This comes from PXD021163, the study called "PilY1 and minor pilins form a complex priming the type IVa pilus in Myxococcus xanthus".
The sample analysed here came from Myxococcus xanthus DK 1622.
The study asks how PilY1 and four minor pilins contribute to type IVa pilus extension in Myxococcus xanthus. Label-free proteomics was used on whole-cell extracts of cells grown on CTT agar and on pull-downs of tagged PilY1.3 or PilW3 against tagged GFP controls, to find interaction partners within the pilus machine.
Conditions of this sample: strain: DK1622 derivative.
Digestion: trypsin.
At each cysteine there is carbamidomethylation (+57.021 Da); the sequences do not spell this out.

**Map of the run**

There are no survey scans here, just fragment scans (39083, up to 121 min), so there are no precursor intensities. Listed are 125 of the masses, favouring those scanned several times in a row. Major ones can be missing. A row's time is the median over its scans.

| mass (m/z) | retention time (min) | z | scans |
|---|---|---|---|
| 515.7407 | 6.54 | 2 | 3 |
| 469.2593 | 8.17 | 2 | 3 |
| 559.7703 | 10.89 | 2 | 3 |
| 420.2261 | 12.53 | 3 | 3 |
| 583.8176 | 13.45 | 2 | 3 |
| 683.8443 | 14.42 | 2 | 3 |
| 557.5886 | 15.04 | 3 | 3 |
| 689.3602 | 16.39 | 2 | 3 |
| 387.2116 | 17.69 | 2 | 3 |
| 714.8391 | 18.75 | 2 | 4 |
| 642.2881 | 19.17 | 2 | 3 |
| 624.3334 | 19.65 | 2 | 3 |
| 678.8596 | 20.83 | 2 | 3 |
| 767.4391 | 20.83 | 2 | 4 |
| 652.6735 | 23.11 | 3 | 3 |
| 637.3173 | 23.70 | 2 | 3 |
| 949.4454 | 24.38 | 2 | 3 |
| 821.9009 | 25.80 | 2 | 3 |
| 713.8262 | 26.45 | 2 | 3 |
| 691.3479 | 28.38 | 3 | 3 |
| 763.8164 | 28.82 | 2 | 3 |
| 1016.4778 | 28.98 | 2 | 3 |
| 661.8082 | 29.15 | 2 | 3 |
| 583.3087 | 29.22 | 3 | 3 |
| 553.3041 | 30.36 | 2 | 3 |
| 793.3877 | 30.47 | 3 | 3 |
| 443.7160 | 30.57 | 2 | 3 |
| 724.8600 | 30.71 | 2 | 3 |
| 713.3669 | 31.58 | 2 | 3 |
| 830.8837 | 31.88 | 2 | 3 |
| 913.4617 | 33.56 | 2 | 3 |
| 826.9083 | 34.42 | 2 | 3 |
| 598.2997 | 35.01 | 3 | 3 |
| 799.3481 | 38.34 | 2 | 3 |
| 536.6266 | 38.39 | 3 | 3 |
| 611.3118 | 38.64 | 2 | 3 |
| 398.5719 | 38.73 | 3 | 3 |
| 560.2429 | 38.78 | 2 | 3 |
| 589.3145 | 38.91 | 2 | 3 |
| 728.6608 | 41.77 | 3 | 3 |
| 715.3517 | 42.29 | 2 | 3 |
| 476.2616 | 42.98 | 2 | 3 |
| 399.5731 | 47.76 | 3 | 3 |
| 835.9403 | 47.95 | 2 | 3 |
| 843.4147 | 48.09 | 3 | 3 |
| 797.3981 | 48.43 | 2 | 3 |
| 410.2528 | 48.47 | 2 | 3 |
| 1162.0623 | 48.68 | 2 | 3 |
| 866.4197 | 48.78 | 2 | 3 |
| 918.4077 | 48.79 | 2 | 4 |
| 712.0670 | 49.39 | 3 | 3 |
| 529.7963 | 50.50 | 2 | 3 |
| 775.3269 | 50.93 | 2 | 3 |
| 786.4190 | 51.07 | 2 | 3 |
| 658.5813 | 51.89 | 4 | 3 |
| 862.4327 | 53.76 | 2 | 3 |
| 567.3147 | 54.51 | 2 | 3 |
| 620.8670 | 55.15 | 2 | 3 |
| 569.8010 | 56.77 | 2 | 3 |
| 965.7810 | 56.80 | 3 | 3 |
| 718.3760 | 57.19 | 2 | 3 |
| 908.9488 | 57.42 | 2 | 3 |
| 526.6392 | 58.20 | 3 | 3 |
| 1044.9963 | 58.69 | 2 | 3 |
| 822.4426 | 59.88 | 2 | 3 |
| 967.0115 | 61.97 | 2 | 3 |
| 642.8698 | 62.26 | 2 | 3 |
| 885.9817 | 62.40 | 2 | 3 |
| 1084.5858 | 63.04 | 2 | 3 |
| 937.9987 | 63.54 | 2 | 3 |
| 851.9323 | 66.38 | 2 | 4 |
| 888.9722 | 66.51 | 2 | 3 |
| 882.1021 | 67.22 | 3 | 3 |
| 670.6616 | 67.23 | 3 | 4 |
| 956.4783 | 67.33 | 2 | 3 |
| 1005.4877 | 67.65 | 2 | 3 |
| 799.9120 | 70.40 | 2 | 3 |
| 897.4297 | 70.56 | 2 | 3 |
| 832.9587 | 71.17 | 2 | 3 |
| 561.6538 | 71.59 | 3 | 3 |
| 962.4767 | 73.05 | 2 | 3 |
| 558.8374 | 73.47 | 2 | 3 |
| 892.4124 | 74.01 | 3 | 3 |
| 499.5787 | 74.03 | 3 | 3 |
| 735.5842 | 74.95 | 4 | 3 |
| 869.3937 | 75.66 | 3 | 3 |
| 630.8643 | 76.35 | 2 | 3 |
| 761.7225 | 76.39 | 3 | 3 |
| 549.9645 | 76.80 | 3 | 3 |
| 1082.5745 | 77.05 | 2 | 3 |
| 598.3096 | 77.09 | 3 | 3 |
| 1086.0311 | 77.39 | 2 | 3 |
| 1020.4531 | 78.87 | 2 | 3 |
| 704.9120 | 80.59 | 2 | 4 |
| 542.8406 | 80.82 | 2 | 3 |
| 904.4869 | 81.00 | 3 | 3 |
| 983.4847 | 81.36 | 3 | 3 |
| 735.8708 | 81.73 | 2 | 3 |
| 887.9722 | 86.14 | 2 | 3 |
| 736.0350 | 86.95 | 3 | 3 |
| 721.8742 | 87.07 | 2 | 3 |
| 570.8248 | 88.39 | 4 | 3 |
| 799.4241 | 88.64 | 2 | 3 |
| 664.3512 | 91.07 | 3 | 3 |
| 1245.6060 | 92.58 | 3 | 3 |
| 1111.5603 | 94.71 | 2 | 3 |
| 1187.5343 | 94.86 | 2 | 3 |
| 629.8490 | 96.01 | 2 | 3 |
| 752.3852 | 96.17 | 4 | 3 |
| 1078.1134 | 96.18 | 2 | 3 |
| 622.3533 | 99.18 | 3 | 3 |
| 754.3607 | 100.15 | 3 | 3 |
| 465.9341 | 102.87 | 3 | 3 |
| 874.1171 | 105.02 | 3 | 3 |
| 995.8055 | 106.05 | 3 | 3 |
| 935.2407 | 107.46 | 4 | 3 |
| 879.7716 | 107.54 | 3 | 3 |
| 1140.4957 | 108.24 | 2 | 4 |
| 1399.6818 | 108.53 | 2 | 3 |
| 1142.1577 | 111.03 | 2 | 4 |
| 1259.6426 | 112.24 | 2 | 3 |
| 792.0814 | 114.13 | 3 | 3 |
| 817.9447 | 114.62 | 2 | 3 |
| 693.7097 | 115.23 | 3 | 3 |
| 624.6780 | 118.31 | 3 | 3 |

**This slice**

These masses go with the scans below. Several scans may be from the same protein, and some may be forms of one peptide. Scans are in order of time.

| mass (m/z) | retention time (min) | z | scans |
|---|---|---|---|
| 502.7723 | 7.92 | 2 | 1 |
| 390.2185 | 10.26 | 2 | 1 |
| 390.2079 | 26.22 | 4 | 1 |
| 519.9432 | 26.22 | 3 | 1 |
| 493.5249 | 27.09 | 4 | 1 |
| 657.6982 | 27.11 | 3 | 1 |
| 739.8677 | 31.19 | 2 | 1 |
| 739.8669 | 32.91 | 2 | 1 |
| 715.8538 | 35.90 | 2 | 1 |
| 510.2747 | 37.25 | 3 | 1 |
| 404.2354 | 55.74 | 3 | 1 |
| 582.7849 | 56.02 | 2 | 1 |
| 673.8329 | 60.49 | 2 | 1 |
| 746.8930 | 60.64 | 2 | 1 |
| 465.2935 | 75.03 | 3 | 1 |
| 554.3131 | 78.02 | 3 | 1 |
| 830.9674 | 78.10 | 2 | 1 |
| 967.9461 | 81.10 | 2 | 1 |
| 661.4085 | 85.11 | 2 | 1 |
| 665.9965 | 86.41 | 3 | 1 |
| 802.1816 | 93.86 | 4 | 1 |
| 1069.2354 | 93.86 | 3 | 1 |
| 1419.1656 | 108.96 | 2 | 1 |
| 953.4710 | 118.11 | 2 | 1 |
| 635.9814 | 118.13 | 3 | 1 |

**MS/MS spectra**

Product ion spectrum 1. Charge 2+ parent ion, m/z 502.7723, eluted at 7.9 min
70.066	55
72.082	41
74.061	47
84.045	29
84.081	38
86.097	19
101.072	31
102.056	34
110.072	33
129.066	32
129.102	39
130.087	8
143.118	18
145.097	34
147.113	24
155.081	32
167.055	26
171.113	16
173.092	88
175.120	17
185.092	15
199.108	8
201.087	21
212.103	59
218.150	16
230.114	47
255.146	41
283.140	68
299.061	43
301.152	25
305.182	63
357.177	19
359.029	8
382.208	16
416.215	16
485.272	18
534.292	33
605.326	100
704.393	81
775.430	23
First choice: GATAVATQSAK (firm)
Fragment ions:
70.066	55	none
72.082	41	imm. V
74.061	47	imm. T
84.045	29	imm. Q-NH3
84.081	38	imm. K-NH3
86.097	19	none
101.072	31	a(2)
102.056	34	none
110.072	33	none
129.066	32	b(2)
129.102	39	y(1)-H2O
130.087	8	y(1)-NH3
143.118	18	AV-CO internal
145.097	34	AT-CO internal
147.113	24	y(1)
155.081	32	AT-H2O internal
167.055	26	none
171.113	16	AV internal
173.092	88	AT internal
175.120	17	none
185.092	15	none
199.108	8	none
201.087	21	none
212.103	59	b(3)-H2O
218.150	16	y(2)
230.114	47	b(3)
255.146	41	none
283.140	68	b(4)-H2O
299.061	43	none
301.152	25	b(4)
305.182	63	y(3)
357.177	19	none
359.029	8	none
382.208	16	b(5)-H2O
416.215	16	y(4)-NH3
485.272	18	none
534.292	33	y(5)
605.326	100	y(6)
704.393	81	y(7)
775.430	23	y(8)

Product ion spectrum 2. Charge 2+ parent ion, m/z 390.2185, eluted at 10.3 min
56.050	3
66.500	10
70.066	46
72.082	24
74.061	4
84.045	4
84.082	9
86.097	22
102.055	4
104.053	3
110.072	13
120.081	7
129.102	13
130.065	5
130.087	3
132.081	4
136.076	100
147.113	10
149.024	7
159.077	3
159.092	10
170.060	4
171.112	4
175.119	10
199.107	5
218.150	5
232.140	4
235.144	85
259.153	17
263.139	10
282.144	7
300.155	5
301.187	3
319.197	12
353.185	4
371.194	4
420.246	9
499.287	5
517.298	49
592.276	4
First choice: YVPTTAK (firm)
Fragment ions:
56.050	3	none
66.500	10	none
70.066	46	imm. P
72.082	24	imm. V
74.061	4	imm. T
84.045	4	none
84.082	9	imm. K-NH3
86.097	22	none
102.055	4	none
104.053	3	none
110.072	13	none
120.081	7	none
129.102	13	y(1)-H2O
130.065	5	none
130.087	3	y(1)-NH3
132.081	4	none
136.076	100	imm. Y
147.113	10	y(1)
149.024	7	none
159.077	3	none
159.092	10	none
170.060	4	none
171.112	4	PT-CO internal
175.119	10	none
199.107	5	PT internal
218.150	5	y(2)
232.140	4	none
235.144	85	a(2)
259.153	17	y(5)^2
263.139	10	b(2)
282.144	7	PTT-H2O internal
300.155	5	PTT internal
301.187	3	y(3)-H2O
319.197	12	y(3)
353.185	4	none
371.194	4	PTTA internal
420.246	9	y(4)
499.287	5	y(5)-H2O
517.298	49	y(5)
592.276	4	none

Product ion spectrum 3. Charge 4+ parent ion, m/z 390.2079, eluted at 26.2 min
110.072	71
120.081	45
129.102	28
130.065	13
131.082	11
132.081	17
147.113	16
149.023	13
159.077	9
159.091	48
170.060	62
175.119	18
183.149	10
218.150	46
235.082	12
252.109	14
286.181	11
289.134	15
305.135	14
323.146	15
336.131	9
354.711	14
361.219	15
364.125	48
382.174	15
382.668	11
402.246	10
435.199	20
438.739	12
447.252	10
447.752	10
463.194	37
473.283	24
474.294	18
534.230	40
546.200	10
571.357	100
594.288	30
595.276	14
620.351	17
First choice: EDHVALANHPIVSR (good)
Fragment ions:
110.072	71	imm. H
120.081	45	none
129.102	28	none
130.065	13	none
131.082	11	none
132.081	17	none
147.113	16	none
149.023	13	none
159.077	9	none
159.091	48	none
170.060	62	none
175.119	18	y(1)
183.149	10	none
218.150	46	none
235.082	12	none
252.109	14	none
286.181	11	y(5)^2
289.134	15	none
305.135	14	none
323.146	15	ANH internal
336.131	9	none
354.711	14	y(6)^2
361.219	15	y(3)
364.125	48	b(3)-H2O
382.174	15	none
382.668	11	none
402.246	10	none
435.199	20	none
438.739	12	y(8)-NH3^2
447.252	10	y(8)^2
447.752	10	y(8)^2 isotope
463.194	37	b(4)-H2O
473.283	24	none
474.294	18	none
534.230	40	b(5)-H2O
546.200	10	none
571.357	100	y(5)
594.288	30	none
595.276	14	none
620.351	17	none

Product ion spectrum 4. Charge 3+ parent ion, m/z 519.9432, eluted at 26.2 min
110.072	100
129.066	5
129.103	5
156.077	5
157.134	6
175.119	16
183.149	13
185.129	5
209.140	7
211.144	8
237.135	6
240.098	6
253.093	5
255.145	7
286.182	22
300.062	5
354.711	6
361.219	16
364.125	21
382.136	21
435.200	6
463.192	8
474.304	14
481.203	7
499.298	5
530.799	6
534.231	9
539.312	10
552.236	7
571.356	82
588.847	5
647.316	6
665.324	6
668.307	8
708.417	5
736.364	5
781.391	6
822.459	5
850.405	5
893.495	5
The same neutral mass as scan 3, at another charge and at about the same time. The peaks in common include scan 3's y(1), y(3), y(5), y(5)^2 and y(6)^2.
First choice: EDHVALANHPIVSR (firm)
Fragment ions:
110.072	100	imm. H
129.066	5	none
129.103	5	none
156.077	5	none
157.134	6	AL-CO internal
175.119	16	y(1)
183.149	13	PI-CO internal
185.129	5	AL internal
209.140	7	HV-CO internal
211.144	8	PI internal
237.135	6	HV internal
240.098	6	none
253.093	5	DH internal
255.145	7	none
286.182	22	y(5)^2
300.062	5	none
354.711	6	y(6)^2
361.219	16	y(3)
364.125	21	b(3)-H2O
382.136	21	b(3)
435.200	6	none
463.192	8	b(4)-H2O
474.304	14	y(4)
481.203	7	b(4)
499.298	5	none
530.799	6	y(10)-NH3^2
534.231	9	b(5)-H2O
539.312	10	y(10)^2
552.236	7	b(5)
571.356	82	y(5)
588.847	5	y(11)^2
647.316	6	b(6)-H2O
665.324	6	b(6)
668.307	8	none
708.417	5	y(6)
736.364	5	b(7)
781.391	6	none
822.459	5	y(7)
850.405	5	b(8)
893.495	5	y(8)

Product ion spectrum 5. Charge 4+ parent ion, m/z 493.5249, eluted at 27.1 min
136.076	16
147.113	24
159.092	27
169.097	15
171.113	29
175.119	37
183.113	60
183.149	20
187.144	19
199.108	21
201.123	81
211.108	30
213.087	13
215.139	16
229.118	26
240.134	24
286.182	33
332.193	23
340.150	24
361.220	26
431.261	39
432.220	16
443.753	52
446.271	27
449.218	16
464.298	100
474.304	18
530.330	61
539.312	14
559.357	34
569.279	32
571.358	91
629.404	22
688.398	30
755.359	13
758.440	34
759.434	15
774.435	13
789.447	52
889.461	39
Relative to scan 4, this peptide measures about 413.26 Da heavier. Shared peaks include that scan's y(1), y(3), y(4), y(5) and y(10)^2.
First choice: ITAKEDHVALANHPIVSR (good)
Fragment ions:
136.076	16	none
147.113	24	none
159.092	27	none
169.097	15	none
171.113	29	none
175.119	37	y(1)
183.113	60	none
183.149	20	none
187.144	19	a(2)
199.108	21	none
201.123	81	none
211.108	30	none
213.087	13	none
215.139	16	b(2)
229.118	26	none
240.134	24	none
286.182	33	none
332.193	23	none
340.150	24	none
361.220	26	y(3)
431.261	39	none
432.220	16	none
443.753	52	none
446.271	27	none
449.218	16	none
464.298	100	none
474.304	18	y(4)
530.330	61	none
539.312	14	y(10)^2
559.357	34	none
569.279	32	none
571.358	91	y(5)
629.404	22	none
688.398	30	none
755.359	13	none
758.440	34	none
759.434	15	none
774.435	13	none
789.447	52	none
889.461	39	none

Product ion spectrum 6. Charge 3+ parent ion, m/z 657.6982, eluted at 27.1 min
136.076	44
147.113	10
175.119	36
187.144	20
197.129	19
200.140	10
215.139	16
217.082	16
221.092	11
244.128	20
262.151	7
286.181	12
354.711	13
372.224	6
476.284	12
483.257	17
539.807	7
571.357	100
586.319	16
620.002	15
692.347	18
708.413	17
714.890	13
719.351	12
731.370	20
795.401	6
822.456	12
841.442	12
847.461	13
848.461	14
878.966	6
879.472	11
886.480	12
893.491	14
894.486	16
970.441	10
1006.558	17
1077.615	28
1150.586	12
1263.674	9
The same neutral mass as scan 5, in a different charge state and at about the same time. Shared peaks include that scan's b(2), y(1) and y(5).
First choice: ITAKEDHVALANHPIVSR (firm)
Fragment ions:
136.076	44	none
147.113	10	none
175.119	36	y(1)
187.144	20	a(2)
197.129	19	b(2)-H2O
200.140	10	AK internal
215.139	16	b(2)
217.082	16	none
221.092	11	none
244.128	20	none
262.151	7	y(2)
286.181	12	none
354.711	13	y(6)^2
372.224	6	none
476.284	12	none
483.257	17	b(9)^2
539.807	7	none
571.357	100	y(5)
586.319	16	y(16)^3
620.002	15	y(17)^3
692.347	18	b(13)-NH3^2
708.413	17	y(6)
714.890	13	y(13)^2
719.351	12	none
731.370	20	none
795.401	6	b(7)
822.456	12	y(7)
841.442	12	none
847.461	13	none
848.461	14	none
878.966	6	none
879.472	11	none
886.480	12	none
893.491	14	y(8)
894.486	16	none
970.441	10	none
1006.558	17	none
1077.615	28	y(10)
1150.586	12	none
1263.674	9	b(12)

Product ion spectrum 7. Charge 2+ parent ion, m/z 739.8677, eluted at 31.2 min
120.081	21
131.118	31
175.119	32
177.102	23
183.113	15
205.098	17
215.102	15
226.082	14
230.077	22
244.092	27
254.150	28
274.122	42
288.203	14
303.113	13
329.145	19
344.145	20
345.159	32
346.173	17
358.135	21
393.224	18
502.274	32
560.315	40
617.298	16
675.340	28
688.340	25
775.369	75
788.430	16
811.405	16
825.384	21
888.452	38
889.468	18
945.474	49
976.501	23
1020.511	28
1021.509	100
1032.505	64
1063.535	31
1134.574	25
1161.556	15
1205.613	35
First choice: LCAASSTLN[Deamidated]AQSVR (firm)
Fragment ions:
120.081	21	none
131.118	31	none
175.119	32	y(1)
177.102	23	none
183.113	15	none
205.098	17	none
215.102	15	none
226.082	14	none
230.077	22	none
244.092	27	none
254.150	28	none
274.122	42	b(2)
288.203	14	none
303.113	13	CAA internal
329.145	19	none
344.145	20	none
345.159	32	b(3)
346.173	17	none
358.135	21	none
393.224	18	none
502.274	32	none
560.315	40	y(5)
617.298	16	none
675.340	28	y(6)
688.340	25	none
775.369	75	none
788.430	16	y(7)
811.405	16	none
825.384	21	none
888.452	38	none
889.468	18	y(8)
945.474	49	none
976.501	23	y(9)
1020.511	28	none
1021.509	100	none
1032.505	64	none
1063.535	31	y(10)
1134.574	25	y(11)
1161.556	15	none
1205.613	35	y(12)

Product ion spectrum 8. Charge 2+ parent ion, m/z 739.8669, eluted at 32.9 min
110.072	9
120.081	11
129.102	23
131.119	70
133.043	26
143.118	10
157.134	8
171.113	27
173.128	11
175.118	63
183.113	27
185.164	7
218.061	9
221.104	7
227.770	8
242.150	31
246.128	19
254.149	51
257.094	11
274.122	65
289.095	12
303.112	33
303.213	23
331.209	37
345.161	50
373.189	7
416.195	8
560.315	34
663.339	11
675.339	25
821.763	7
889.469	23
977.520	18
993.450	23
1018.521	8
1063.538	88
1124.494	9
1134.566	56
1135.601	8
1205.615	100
Same precursor as scan 7, but 2 min later. The peaks in common include scan 7's b(3), y(1), y(5), y(6), y(8), y(10), y(11) and y(12).
First choice: LCAASSTLN[Deamidated]AQSVR (firm)
Fragment ions:
110.072	9	none
120.081	11	none
129.102	23	none
131.119	70	none
133.043	26	imm. C(cam)
143.118	10	none
157.134	8	none
171.113	27	none
173.128	11	none
175.118	63	y(1)
183.113	27	none
185.164	7	none
218.061	9	none
221.104	7	none
227.770	8	none
242.150	31	none
246.128	19	a(2)
254.149	51	none
257.094	11	none
274.122	65	b(2)
289.095	12	none
303.112	33	CAA internal
303.213	23	none
331.209	37	none
345.161	50	b(3)
373.189	7	none
416.195	8	b(4)
560.315	34	y(5)
663.339	11	none
675.339	25	y(6)
821.763	7	none
889.469	23	y(8)
977.520	18	none
993.450	23	none
1018.521	8	none
1063.538	88	y(10)
1124.494	9	none
1134.566	56	y(11)
1135.601	8	none
1205.615	100	y(12)

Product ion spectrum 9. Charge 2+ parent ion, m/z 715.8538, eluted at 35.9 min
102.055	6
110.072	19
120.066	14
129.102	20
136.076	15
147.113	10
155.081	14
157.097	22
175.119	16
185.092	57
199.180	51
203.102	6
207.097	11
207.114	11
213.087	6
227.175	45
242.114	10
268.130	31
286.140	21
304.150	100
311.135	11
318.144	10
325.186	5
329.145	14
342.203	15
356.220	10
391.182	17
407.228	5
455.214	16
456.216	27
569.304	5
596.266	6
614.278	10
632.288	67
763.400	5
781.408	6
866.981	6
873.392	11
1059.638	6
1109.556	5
First choice: LLETTGPSPGSSPST (firm)
Fragment ions:
102.055	6	y(1)-H2O
110.072	19	none
120.066	14	y(1)
129.102	20	none
136.076	15	none
147.113	10	none
155.081	14	GP internal
157.097	22	PS-CO internal
175.119	16	none
185.092	57	PS internal
199.180	51	a(2)
203.102	6	TT internal
207.097	11	y(2)
207.114	11	none
213.087	6	none
227.175	45	b(2)
242.114	10	GPS internal
268.130	31	none
286.140	21	y(3)-H2O
304.150	100	y(3)
311.135	11	none
318.144	10	none
325.186	5	none
329.145	14	SPGS internal
342.203	15	none
356.220	10	b(3)
391.182	17	y(4)
407.228	5	none
455.214	16	none
456.216	27	none
569.304	5	none
596.266	6	none
614.278	10	y(7)-H2O
632.288	67	y(7)
763.400	5	none
781.408	6	b(8)-H2O
866.981	6	none
873.392	11	y(10)
1059.638	6	none
1109.556	5	b(12)-H2O

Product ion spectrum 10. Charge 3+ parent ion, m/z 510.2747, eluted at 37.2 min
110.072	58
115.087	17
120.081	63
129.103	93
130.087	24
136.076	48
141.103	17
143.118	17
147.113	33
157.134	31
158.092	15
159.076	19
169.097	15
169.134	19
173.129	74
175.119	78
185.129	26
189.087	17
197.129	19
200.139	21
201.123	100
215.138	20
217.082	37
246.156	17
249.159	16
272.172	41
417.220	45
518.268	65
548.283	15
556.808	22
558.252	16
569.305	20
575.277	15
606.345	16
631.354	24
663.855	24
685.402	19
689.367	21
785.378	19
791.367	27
First choice: NIKN[Deamidated]GAEGLLTGANR (tentative) / N[Deamidated]IKNGAEGLLTGANR (speculative)
Fragment ions (top candidate):
110.072	58	none
115.087	17	none
120.081	63	none
129.103	93	none
130.087	24	none
136.076	48	none
141.103	17	none
143.118	17	none
147.113	33	none
157.134	31	none
158.092	15	y(1)-NH3
159.076	19	none
169.097	15	none
169.134	19	none
173.129	74	none
175.119	78	y(1)
185.129	26	none
189.087	17	none
197.129	19	none
200.139	21	a(2)
201.123	100	none
215.138	20	none
217.082	37	none
246.156	17	none
249.159	16	none
272.172	41	none
417.220	45	y(4)
518.268	65	y(5)
548.283	15	b(11)-NH3^2
556.808	22	none
558.252	16	none
569.305	20	none
575.277	15	none
606.345	16	none
631.354	24	y(6)
663.855	24	none
685.402	19	none
689.367	21	none
785.378	19	b(8)
791.367	27	none

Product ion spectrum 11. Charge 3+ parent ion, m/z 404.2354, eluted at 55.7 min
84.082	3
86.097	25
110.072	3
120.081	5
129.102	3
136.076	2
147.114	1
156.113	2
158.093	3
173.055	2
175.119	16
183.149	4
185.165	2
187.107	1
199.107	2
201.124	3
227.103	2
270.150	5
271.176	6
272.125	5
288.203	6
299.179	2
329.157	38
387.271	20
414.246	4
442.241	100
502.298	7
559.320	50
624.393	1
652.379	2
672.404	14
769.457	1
First choice: RGDLPLGDVLR (firm)
Fragment ions:
84.082	3	none
86.097	25	imm. L/I
110.072	3	none
120.081	5	none
129.102	3	none
136.076	2	none
147.114	1	none
156.113	2	none
158.093	3	y(1)-NH3
173.055	2	GD internal
175.119	16	y(1)
183.149	4	none
185.165	2	none
187.107	1	none
199.107	2	none
201.124	3	none
227.103	2	none
270.150	5	b(5)^2
271.176	6	y(2)-NH3
272.125	5	GDV internal
288.203	6	y(2)
299.179	2	none
329.157	38	b(3)
387.271	20	y(3)
414.246	4	a(4)
442.241	100	b(4)
502.298	7	y(4)
559.320	50	y(5)
624.393	1	none
652.379	2	b(6)
672.404	14	y(6)
769.457	1	y(7)

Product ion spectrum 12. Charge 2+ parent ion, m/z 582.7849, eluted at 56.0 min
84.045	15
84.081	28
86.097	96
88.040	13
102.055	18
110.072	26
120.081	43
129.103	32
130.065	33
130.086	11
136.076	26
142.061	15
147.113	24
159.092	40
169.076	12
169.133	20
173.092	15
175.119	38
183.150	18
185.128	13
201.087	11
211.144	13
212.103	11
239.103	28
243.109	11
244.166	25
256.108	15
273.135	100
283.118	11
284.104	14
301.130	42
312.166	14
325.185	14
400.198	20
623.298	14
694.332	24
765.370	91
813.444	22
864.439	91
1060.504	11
First choice: NWVAAMYGPR (firm)
Fragment ions:
84.045	15	none
84.081	28	none
86.097	96	none
88.040	13	none
102.055	18	none
110.072	26	none
120.081	43	none
129.103	32	none
130.065	33	none
130.086	11	none
136.076	26	imm. Y
142.061	15	none
147.113	24	none
159.092	40	imm. W
169.076	12	none
169.133	20	none
173.092	15	none
175.119	38	y(1)
183.150	18	none
185.128	13	none
201.087	11	none
211.144	13	none
212.103	11	none
239.103	28	none
243.109	11	none
244.166	25	none
256.108	15	none
273.135	100	a(2)
283.118	11	b(2)-H2O
284.104	14	b(2)-NH3
301.130	42	b(2)
312.166	14	y(3)-NH3
325.185	14	none
400.198	20	b(3)
623.298	14	y(5)
694.332	24	y(6)
765.370	91	y(7)
813.444	22	none
864.439	91	y(8)
1060.504	11	none

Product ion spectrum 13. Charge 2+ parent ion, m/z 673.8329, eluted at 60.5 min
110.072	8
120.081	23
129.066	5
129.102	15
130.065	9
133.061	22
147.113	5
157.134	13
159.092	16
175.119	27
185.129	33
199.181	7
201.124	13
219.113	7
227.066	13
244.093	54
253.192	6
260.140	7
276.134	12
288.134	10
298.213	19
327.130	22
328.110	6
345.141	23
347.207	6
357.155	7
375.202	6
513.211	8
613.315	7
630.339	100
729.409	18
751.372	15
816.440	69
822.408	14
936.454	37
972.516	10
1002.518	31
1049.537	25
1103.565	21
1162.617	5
First choice: DQTWSVPVCVR (firm)
Fragment ions:
110.072	8	none
120.081	23	none
129.066	5	none
129.102	15	none
130.065	9	none
133.061	22	none
147.113	5	none
157.134	13	none
159.092	16	imm. W
175.119	27	y(1)
185.129	33	none
199.181	7	none
201.124	13	none
219.113	7	none
227.066	13	b(2)-NH3
244.093	54	b(2)
253.192	6	none
260.140	7	TW-CO internal
276.134	12	none
288.134	10	TW internal
298.213	19	none
327.130	22	b(3)-H2O
328.110	6	b(3)-NH3
345.141	23	b(3)
347.207	6	none
357.155	7	none
375.202	6	none
513.211	8	b(4)-H2O
613.315	7	y(5)-NH3
630.339	100	y(5)
729.409	18	y(6)
751.372	15	none
816.440	69	y(7)
822.408	14	none
936.454	37	none
972.516	10	none
1002.518	31	y(8)
1049.537	25	none
1103.565	21	y(9)
1162.617	5	none
Probable co-eluting peptide: LAILNANYVAER, charge 2, m/z 673.88; its peaks: 185.13 b(2), 298.21 b(3), 751.37 y(6), 822.41 y(7), 936.45 y(8), 1049.54 y(9), 1162.62 y(10)

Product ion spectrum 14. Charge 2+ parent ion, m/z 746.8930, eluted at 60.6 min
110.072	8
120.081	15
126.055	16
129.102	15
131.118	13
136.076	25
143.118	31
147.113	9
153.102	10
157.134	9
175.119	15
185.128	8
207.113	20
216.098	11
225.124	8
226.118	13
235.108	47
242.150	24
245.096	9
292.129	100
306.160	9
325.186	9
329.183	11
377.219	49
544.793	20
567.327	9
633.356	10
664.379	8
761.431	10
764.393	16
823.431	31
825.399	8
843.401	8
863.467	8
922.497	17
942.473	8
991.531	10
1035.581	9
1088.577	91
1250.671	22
First choice: YAGIPGAVMSGATAVK (firm)
Fragment ions:
110.072	8	none
120.081	15	none
126.055	16	none
129.102	15	y(1)-H2O
131.118	13	none
136.076	25	imm. Y
143.118	31	none
147.113	9	y(1)
153.102	10	none
157.134	9	none
175.119	15	none
185.128	8	none
207.113	20	a(2)
216.098	11	SGA internal
225.124	8	none
226.118	13	PGA internal
235.108	47	b(2)
242.150	24	AGI internal
245.096	9	none
292.129	100	b(3)
306.160	9	none
325.186	9	GIPG internal
329.183	11	none
377.219	49	none
544.793	20	y(12)^2
567.327	9	none
633.356	10	y(7)
664.379	8	none
761.431	10	none
764.393	16	y(8)
823.431	31	none
825.399	8	none
843.401	8	none
863.467	8	y(9)
922.497	17	none
942.473	8	none
991.531	10	y(11)
1035.581	9	none
1088.577	91	y(12)
1250.671	22	none

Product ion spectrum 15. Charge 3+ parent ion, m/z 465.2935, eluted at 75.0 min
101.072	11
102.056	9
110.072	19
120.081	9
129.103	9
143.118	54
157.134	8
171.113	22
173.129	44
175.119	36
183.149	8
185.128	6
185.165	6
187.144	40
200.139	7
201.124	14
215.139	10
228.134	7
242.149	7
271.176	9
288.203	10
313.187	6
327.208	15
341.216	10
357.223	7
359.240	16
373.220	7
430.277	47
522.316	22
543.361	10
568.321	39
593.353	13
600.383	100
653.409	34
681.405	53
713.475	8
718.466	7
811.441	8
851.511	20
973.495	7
First choice: SLRPNLLGLAALR (firm)
Fragment ions:
101.072	11	none
102.056	9	none
110.072	19	none
120.081	9	none
129.103	9	none
143.118	54	LG-CO internal
157.134	8	LA-CO internal
171.113	22	LG internal
173.129	44	a(2)
175.119	36	y(1)
183.149	8	none
185.128	6	LA internal
185.165	6	none
187.144	40	none
200.139	7	NL-CO internal
201.124	14	b(2)
215.139	10	none
228.134	7	NL internal
242.149	7	GLA internal
271.176	9	y(2)-NH3
288.203	10	y(2)
313.187	6	GLAA internal
327.208	15	none
341.216	10	NLL internal
357.223	7	b(3)
359.240	16	y(3)
373.220	7	none
430.277	47	y(4)
522.316	22	none
543.361	10	y(5)
568.321	39	b(5)
593.353	13	none
600.383	100	y(6)
653.409	34	a(6)
681.405	53	b(6)
713.475	8	none
718.466	7	none
811.441	8	none
851.511	20	b(8)
973.495	7	none

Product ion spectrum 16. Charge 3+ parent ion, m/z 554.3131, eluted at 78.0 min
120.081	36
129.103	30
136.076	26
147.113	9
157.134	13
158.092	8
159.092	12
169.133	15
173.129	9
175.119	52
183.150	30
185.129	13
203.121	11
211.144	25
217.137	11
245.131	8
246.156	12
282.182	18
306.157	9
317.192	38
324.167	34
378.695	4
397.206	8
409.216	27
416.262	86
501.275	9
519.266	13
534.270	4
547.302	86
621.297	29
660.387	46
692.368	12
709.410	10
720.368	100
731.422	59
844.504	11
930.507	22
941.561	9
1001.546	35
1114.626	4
First choice: SVHPEAVPLALMVAAR (firm)
Fragment ions:
120.081	36	none
129.103	30	none
136.076	26	none
147.113	9	none
157.134	13	LA-CO internal
158.092	8	y(1)-NH3
159.092	12	none
169.133	15	none
173.129	9	none
175.119	52	y(1)
183.150	30	PL-CO internal
185.129	13	LA internal
203.121	11	none
211.144	25	PL internal
217.137	11	LM-CO internal
245.131	8	LM internal
246.156	12	y(2)
282.182	18	PLA internal
306.157	9	b(3)-H2O
317.192	38	y(3)
324.167	34	b(3)
378.695	4	none
397.206	8	PEAV internal
409.216	27	b(8)^2
416.262	86	y(4)
501.275	9	b(10)^2
519.266	13	none
534.270	4	none
547.302	86	y(5)
621.297	29	b(6)
660.387	46	y(6)
692.368	12	a(7)
709.410	10	none
720.368	100	b(7)
731.422	59	y(7)
844.504	11	y(8)
930.507	22	b(9)
941.561	9	y(9)
1001.546	35	b(10)
1114.626	4	b(11)

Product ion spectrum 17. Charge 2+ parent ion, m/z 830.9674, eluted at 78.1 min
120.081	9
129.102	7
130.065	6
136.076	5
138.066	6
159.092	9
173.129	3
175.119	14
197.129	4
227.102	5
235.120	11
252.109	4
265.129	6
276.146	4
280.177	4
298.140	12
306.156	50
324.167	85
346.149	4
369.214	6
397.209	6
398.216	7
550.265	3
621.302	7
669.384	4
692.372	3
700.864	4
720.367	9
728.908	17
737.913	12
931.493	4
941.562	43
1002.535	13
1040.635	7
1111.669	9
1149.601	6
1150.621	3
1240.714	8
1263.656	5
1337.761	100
The same neutral mass as scan 16, in a different charge state and at about the same time. The peaks in common include that scan's b(3), b(6), b(7), y(1) and y(9).
First choice: SVHPEAVPLALMVAAR (good)
Fragment ions:
120.081	9	none
129.102	7	none
130.065	6	none
136.076	5	none
138.066	6	none
159.092	9	none
173.129	3	none
175.119	14	y(1)
197.129	4	VP internal
227.102	5	PE internal
235.120	11	HP internal
252.109	4	none
265.129	6	none
276.146	4	none
280.177	4	none
298.140	12	PEA internal
306.156	50	b(3)-H2O
324.167	85	b(3)
346.149	4	none
369.214	6	none
397.209	6	PEAV internal
398.216	7	none
550.265	3	b(5)
621.302	7	b(6)
669.384	4	y(13)^2
692.372	3	a(7)
700.864	4	none
720.367	9	b(7)
728.908	17	y(14)-H2O^2
737.913	12	y(14)^2
931.493	4	none
941.562	43	y(9)
1002.535	13	none
1040.635	7	y(10)
1111.669	9	y(11)
1149.601	6	none
1150.621	3	none
1240.714	8	y(12)
1263.656	5	none
1337.761	100	y(13)

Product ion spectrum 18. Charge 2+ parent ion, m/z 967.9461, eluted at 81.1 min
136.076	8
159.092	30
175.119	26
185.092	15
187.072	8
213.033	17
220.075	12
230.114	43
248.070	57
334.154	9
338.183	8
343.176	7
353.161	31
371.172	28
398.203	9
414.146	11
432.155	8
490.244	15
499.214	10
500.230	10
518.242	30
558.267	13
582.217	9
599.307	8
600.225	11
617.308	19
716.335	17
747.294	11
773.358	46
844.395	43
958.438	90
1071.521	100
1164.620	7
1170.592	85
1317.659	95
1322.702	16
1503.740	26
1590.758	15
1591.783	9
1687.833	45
First choice: SCPSWFVLNAGGTGYYR (firm)
Fragment ions:
136.076	8	imm. Y
159.092	30	imm. W
175.119	26	y(1)
185.092	15	PS internal
187.072	8	none
213.033	17	none
220.075	12	a(2)
230.114	43	none
248.070	57	b(2)
334.154	9	WF internal
338.183	8	y(2)
343.176	7	none
353.161	31	PSW-H2O internal
371.172	28	PSW internal
398.203	9	none
414.146	11	b(4)-H2O
432.155	8	b(4)
490.244	15	none
499.214	10	none
500.230	10	none
518.242	30	PSWF internal
558.267	13	y(4)
582.217	9	none
599.307	8	none
600.225	11	b(5)-H2O
617.308	19	PSWFV internal
716.335	17	y(6)
747.294	11	b(6)-H2O
773.358	46	y(7)
844.395	43	y(8)
958.438	90	y(9)
1071.521	100	y(10)
1164.620	7	none
1170.592	85	y(11)
1317.659	95	y(12)
1322.702	16	none
1503.740	26	y(13)
1590.758	15	y(14)
1591.783	9	none
1687.833	45	y(15)

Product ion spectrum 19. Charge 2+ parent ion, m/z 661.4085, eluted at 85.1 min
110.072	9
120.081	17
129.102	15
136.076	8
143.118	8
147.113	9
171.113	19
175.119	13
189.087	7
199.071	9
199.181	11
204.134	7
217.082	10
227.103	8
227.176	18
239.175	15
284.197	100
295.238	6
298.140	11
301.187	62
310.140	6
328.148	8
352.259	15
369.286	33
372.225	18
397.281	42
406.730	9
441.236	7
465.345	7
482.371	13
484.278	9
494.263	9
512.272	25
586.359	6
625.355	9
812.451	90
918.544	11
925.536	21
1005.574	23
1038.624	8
First choice: LGLLLPETLAPGK (firm)
Fragment ions:
110.072	9	none
120.081	17	none
129.102	15	y(1)-H2O
136.076	8	none
143.118	8	a(2)
147.113	9	y(1)
171.113	19	b(2)
175.119	13	none
189.087	7	none
199.071	9	none
199.181	11	LL-CO internal
204.134	7	y(2)
217.082	10	none
227.103	8	PE internal
227.176	18	LL internal
239.175	15	none
284.197	100	b(3)
295.238	6	none
298.140	11	none
301.187	62	y(3)
310.140	6	PET-H2O internal
328.148	8	PET internal
352.259	15	none
369.286	33	a(4)
372.225	18	y(4)
397.281	42	b(4)
406.730	9	y(8)^2
441.236	7	LPET internal
465.345	7	none
482.371	13	none
484.278	9	none
494.263	9	none
512.272	25	PETLA internal
586.359	6	y(6)
625.355	9	none
812.451	90	y(8)
918.544	11	none
925.536	21	y(9)
1005.574	23	none
1038.624	8	y(10)

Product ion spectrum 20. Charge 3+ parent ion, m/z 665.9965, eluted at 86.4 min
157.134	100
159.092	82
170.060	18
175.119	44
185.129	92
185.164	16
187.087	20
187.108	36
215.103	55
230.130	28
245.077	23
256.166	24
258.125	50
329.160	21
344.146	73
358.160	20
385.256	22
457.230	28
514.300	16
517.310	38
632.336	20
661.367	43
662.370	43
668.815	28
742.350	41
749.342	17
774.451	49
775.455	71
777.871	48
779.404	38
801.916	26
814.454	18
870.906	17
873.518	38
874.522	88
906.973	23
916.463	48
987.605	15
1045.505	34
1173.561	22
First choice: ALAWAFYQEHFDALASR (firm)
Fragment ions:
157.134	100	a(2)
159.092	82	imm. W
170.060	18	none
175.119	44	y(1)
185.129	92	b(2)
185.164	16	none
187.087	20	none
187.108	36	none
215.103	55	none
230.130	28	AW-CO internal
245.077	23	none
256.166	24	b(3)
258.125	50	AW internal
329.160	21	AWA internal
344.146	73	none
358.160	20	none
385.256	22	none
457.230	28	none
514.300	16	none
517.310	38	y(5)
632.336	20	y(6)
661.367	43	none
662.370	43	none
668.815	28	y(11)^2
742.350	41	y(12)^2
749.342	17	none
774.451	49	none
775.455	71	none
777.871	48	y(13)^2
779.404	38	y(7)
801.916	26	none
814.454	18	none
870.906	17	y(14)^2
873.518	38	none
874.522	88	none
906.973	23	none
916.463	48	y(8)
987.605	15	none
1045.505	34	y(9)
1173.561	22	y(10)

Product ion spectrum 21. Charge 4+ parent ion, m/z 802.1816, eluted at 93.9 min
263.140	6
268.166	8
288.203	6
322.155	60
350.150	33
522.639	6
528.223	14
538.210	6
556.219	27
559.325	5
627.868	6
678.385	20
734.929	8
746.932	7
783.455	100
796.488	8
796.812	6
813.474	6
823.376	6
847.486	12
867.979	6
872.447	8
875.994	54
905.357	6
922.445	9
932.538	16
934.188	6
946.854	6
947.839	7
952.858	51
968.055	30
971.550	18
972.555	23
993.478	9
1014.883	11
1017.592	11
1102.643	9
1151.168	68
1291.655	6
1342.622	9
First choice: YWGTMEHPGLVALGQPLTLIRPGEETLAR (good)
Fragment ions:
263.140	6	none
268.166	8	PGL internal
288.203	6	none
322.155	60	a(2)
350.150	33	b(2)
522.639	6	y(14)^3
528.223	14	none
538.210	6	none
556.219	27	none
559.325	5	none
627.868	6	y(11)^2
678.385	20	y(12)^2
734.929	8	y(13)^2
746.932	7	none
783.455	100	y(14)^2
796.488	8	none
796.812	6	none
813.474	6	y(23)^3
823.376	6	none
847.486	12	y(15)^2
867.979	6	none
872.447	8	y(8)
875.994	54	y(16)^2
905.357	6	b(7)
922.445	9	none
932.538	16	y(17)^2
934.188	6	none
946.854	6	none
947.839	7	none
952.858	51	y(27)^3
968.055	30	y(18)^2
971.550	18	none
972.555	23	none
993.478	9	none
1014.883	11	y(28)^3
1017.592	11	y(19)^2
1102.643	9	y(21)^2
1151.168	68	y(22)^2
1291.655	6	none
1342.622	9	b(12)

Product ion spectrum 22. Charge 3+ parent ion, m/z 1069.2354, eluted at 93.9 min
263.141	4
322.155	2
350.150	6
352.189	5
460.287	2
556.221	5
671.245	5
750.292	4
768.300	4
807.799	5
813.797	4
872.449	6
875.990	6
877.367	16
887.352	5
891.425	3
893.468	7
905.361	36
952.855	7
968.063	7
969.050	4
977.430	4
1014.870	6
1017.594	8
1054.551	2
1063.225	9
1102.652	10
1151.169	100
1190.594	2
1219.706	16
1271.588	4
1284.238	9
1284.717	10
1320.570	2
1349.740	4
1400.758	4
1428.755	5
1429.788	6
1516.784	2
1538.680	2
The same neutral mass as scan 21, in a different charge state and at about the same time. The peaks in common include scan 21's b(7), y(8), y(16)^2, y(18)^2, y(19)^2, y(21)^2, y(22)^2 and y(27)^3.
First choice: YWGTMEHPGLVALGQPLTLIRPGEETLAR (good)
Fragment ions:
263.141	4	none
322.155	2	a(2)
350.150	6	b(2)
352.189	5	none
460.287	2	y(4)
556.221	5	none
671.245	5	none
750.292	4	b(6)-H2O
768.300	4	b(6)
807.799	5	none
813.797	4	none
872.449	6	y(8)
875.990	6	y(16)^2
877.367	16	a(7)
887.352	5	b(7)-H2O
891.425	3	none
893.468	7	none
905.361	36	b(7)
952.855	7	y(27)^3
968.063	7	y(18)^2
969.050	4	none
977.430	4	none
1014.870	6	none
1017.594	8	y(19)^2
1054.551	2	none
1063.225	9	precursor-H2O^3
1102.652	10	y(21)^2
1151.169	100	y(22)^2
1190.594	2	none
1219.706	16	y(23)^2
1271.588	4	b(11)
1284.238	9	y(24)^2
1284.717	10	none
1320.570	2	none
1349.740	4	y(25)^2
1400.758	4	none
1428.755	5	y(27)^2
1429.788	6	none
1516.784	2	none
1538.680	2	none

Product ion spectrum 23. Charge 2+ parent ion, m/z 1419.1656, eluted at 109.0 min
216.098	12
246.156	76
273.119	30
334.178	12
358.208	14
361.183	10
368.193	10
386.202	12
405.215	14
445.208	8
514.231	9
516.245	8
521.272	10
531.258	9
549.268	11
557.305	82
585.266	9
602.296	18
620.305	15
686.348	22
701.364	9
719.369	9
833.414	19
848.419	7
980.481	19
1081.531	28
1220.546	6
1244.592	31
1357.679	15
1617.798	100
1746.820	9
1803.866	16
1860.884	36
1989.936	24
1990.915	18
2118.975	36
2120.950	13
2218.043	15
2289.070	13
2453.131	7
First choice: SQGLYAVEEGGEPYLYTFFEPVDAR (firm)
Fragment ions:
216.098	12	b(2)
246.156	76	y(2)
273.119	30	b(3)
334.178	12	GLY internal
358.208	14	a(4)
361.183	10	y(3)
368.193	10	b(4)-H2O
386.202	12	b(4)
405.215	14	GLYA internal
445.208	8	none
514.231	9	none
516.245	8	none
521.272	10	a(5)
531.258	9	b(5)-H2O
549.268	11	b(5)
557.305	82	y(5)
585.266	9	none
602.296	18	b(6)-H2O
620.305	15	b(6)
686.348	22	y(6)
701.364	9	b(7)-H2O
719.369	9	b(7)
833.414	19	y(7)
848.419	7	b(8)
980.481	19	y(8)
1081.531	28	y(9)
1220.546	6	b(12)
1244.592	31	y(10)
1357.679	15	y(11)
1617.798	100	y(13)
1746.820	9	y(14)
1803.866	16	y(15)
1860.884	36	y(16)
1989.936	24	y(17)
1990.915	18	none
2118.975	36	y(18)
2120.950	13	none
2218.043	15	y(19)
2289.070	13	y(20)
2453.131	7	none

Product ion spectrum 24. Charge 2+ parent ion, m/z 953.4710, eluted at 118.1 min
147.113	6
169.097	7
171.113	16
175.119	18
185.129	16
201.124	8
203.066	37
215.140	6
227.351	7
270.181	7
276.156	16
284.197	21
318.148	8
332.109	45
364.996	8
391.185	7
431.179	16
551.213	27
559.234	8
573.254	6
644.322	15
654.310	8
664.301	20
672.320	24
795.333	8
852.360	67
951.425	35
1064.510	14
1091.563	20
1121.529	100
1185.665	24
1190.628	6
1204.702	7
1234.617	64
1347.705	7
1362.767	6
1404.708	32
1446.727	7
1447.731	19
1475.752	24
First choice: SDEVAGLIGLVGMLCDEK (firm)
Fragment ions:
147.113	6	y(1)
169.097	7	none
171.113	16	VA internal
175.119	18	none
185.129	16	none
201.124	8	none
203.066	37	b(2)
215.140	6	none
227.351	7	none
270.181	7	GLV internal
276.156	16	y(2)
284.197	21	GLI internal
318.148	8	none
332.109	45	b(3)
364.996	8	none
391.185	7	y(3)
431.179	16	b(4)
551.213	27	y(4)
559.234	8	b(6)
573.254	6	none
644.322	15	a(7)
654.310	8	b(7)-H2O
664.301	20	y(5)
672.320	24	b(7)
795.333	8	y(6)
852.360	67	y(7)
951.425	35	y(8)
1064.510	14	y(9)
1091.563	20	none
1121.529	100	y(10)
1185.665	24	none
1190.628	6	none
1204.702	7	none
1234.617	64	y(11)
1347.705	7	y(12)
1362.767	6	none
1404.708	32	y(13)
1446.727	7	none
1447.731	19	none
1475.752	24	y(14)

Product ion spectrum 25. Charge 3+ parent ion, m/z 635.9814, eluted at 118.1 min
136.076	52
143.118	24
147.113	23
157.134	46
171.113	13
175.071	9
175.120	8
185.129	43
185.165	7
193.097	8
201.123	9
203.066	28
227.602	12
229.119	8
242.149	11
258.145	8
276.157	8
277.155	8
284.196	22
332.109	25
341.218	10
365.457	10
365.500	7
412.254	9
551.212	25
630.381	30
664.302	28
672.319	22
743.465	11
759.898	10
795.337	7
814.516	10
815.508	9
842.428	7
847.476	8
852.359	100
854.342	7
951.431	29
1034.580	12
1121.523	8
The same neutral mass as scan 24, in a different charge state and at about the same time. Shared peaks include that scan's y(1), y(2), y(4), y(5), y(6), y(7), y(8) and y(10).
First choice: SDEVAGLIGLVGMLCDEK (firm)
Fragment ions:
136.076	52	none
143.118	24	VA-CO internal
147.113	23	y(1)
157.134	46	none
171.113	13	VA internal
175.071	9	a(2)
175.120	8	none
185.129	43	none
185.165	7	none
193.097	8	none
201.123	9	EV-CO internal
203.066	28	b(2)
227.602	12	none
229.119	8	EV internal
242.149	11	AGL internal
258.145	8	y(2)-H2O
276.157	8	y(2)
277.155	8	none
284.196	22	GLI internal
332.109	25	b(3)
341.218	10	VAGL internal
365.457	10	none
365.500	7	none
412.254	9	none
551.212	25	y(4)
630.381	30	none
664.302	28	y(5)
672.319	22	b(7)
743.465	11	none
759.898	10	none
795.337	7	y(6)
814.516	10	none
815.508	9	none
842.428	7	b(9)
847.476	8	none
852.359	100	y(7)
854.342	7	none
951.431	29	y(8)
1034.580	12	none
1121.523	8	y(10)

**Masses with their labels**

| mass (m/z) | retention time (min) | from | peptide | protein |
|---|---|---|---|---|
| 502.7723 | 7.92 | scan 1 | GATAVATQSAK | Uncharacterized protein (Q1CZ90) |
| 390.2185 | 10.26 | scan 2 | YVPTTAK | Aminopeptidase (Q1DD17) |
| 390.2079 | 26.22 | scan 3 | EDHVALANHPIVSR | Aminopeptidase (Q1DD17) |
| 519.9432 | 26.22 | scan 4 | EDHVALANHPIVSR | Aminopeptidase (Q1DD17) |
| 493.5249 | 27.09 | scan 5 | ITAKEDHVALANHPIVSR | Aminopeptidase (Q1DD17) |
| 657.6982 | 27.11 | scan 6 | ITAKEDHVALANHPIVSR | Aminopeptidase (Q1DD17) |
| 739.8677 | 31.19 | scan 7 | LCAASSTLN[Deamidated]AQSVR | Aminopeptidase (Q1DD17) |
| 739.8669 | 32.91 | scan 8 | LCAASSTLN[Deamidated]AQSVR | Aminopeptidase (Q1DD17) |
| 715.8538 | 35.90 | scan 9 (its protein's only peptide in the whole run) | LLETTGPSPGSSPST | Thioesterase family protein (Q1D3Z6) (rests on one peptide) |
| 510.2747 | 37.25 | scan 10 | NIKN[Deamidated]GAEGLLTGANR (site uncertain) | Uncharacterized protein (Q1CZ90) |
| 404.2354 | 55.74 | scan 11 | RGDLPLGDVLR | Aminopeptidase (Q1DD17) |
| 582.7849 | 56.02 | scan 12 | NWVAAMYGPR | Aminopeptidase (Q1DD17) |
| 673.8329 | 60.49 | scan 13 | DQTWSVPVCVR | Aminopeptidase (Q1DD17) |
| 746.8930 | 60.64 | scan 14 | YAGIPGAVMSGATAVK | Uncharacterized protein (Q1CZ90) |
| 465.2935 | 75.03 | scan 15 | SLRPNLLGLAALR | Aminopeptidase (Q1DD17) |
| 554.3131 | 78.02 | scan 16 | SVHPEAVPLALMVAAR | Aminopeptidase (Q1DD17) |
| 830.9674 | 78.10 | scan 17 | SVHPEAVPLALMVAAR | Aminopeptidase (Q1DD17) |
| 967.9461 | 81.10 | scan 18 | SCPSWFVLNAGGTGYYR | Aminopeptidase (Q1DD17) |
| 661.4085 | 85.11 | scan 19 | LGLLLPETLAPGK | Aminopeptidase (Q1DD17) |
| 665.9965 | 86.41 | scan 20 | ALAWAFYQEHFDALASR | Aminopeptidase (Q1DD17) |
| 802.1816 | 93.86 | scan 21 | YWGTMEHPGLVALGQPLTLIRPGEETLAR | Aminopeptidase (Q1DD17) |
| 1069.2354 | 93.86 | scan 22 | YWGTMEHPGLVALGQPLTLIRPGEETLAR | Aminopeptidase (Q1DD17) |
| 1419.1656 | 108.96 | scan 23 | SQGLYAVEEGGEPYLYTFFEPVDAR | Aminopeptidase (Q1DD17) |
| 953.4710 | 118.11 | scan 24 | SDEVAGLIGLVGMLCDEK | Aminopeptidase (Q1DD17) |
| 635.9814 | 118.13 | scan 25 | SDEVAGLIGLVGMLCDEK | Aminopeptidase (Q1DD17) |

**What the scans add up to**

- Scans 1, 10 and 14: 3 peptides of Uncharacterized protein (MXAN_6152, Q1CZ90). These scans cover residues 111-121, 135-149 and 178-193 of its 423 residues.
- Scans 2, 3, 4, 5, 6, 7, 8, 11, 12, 13, 15, 16, 17, 18, 19, 20, 21, 22, 23, 24 and 25: 15 peptides of Aminopeptidase (MXAN_1197, Q1DD17). These scans cover residues 116-128, 144-168, 187-204, 296-324, 520-530, 557-573, 610-627, 659-668, 686-698, 721-736, 807-823, 826-843 and 875-888 of its 901 residues.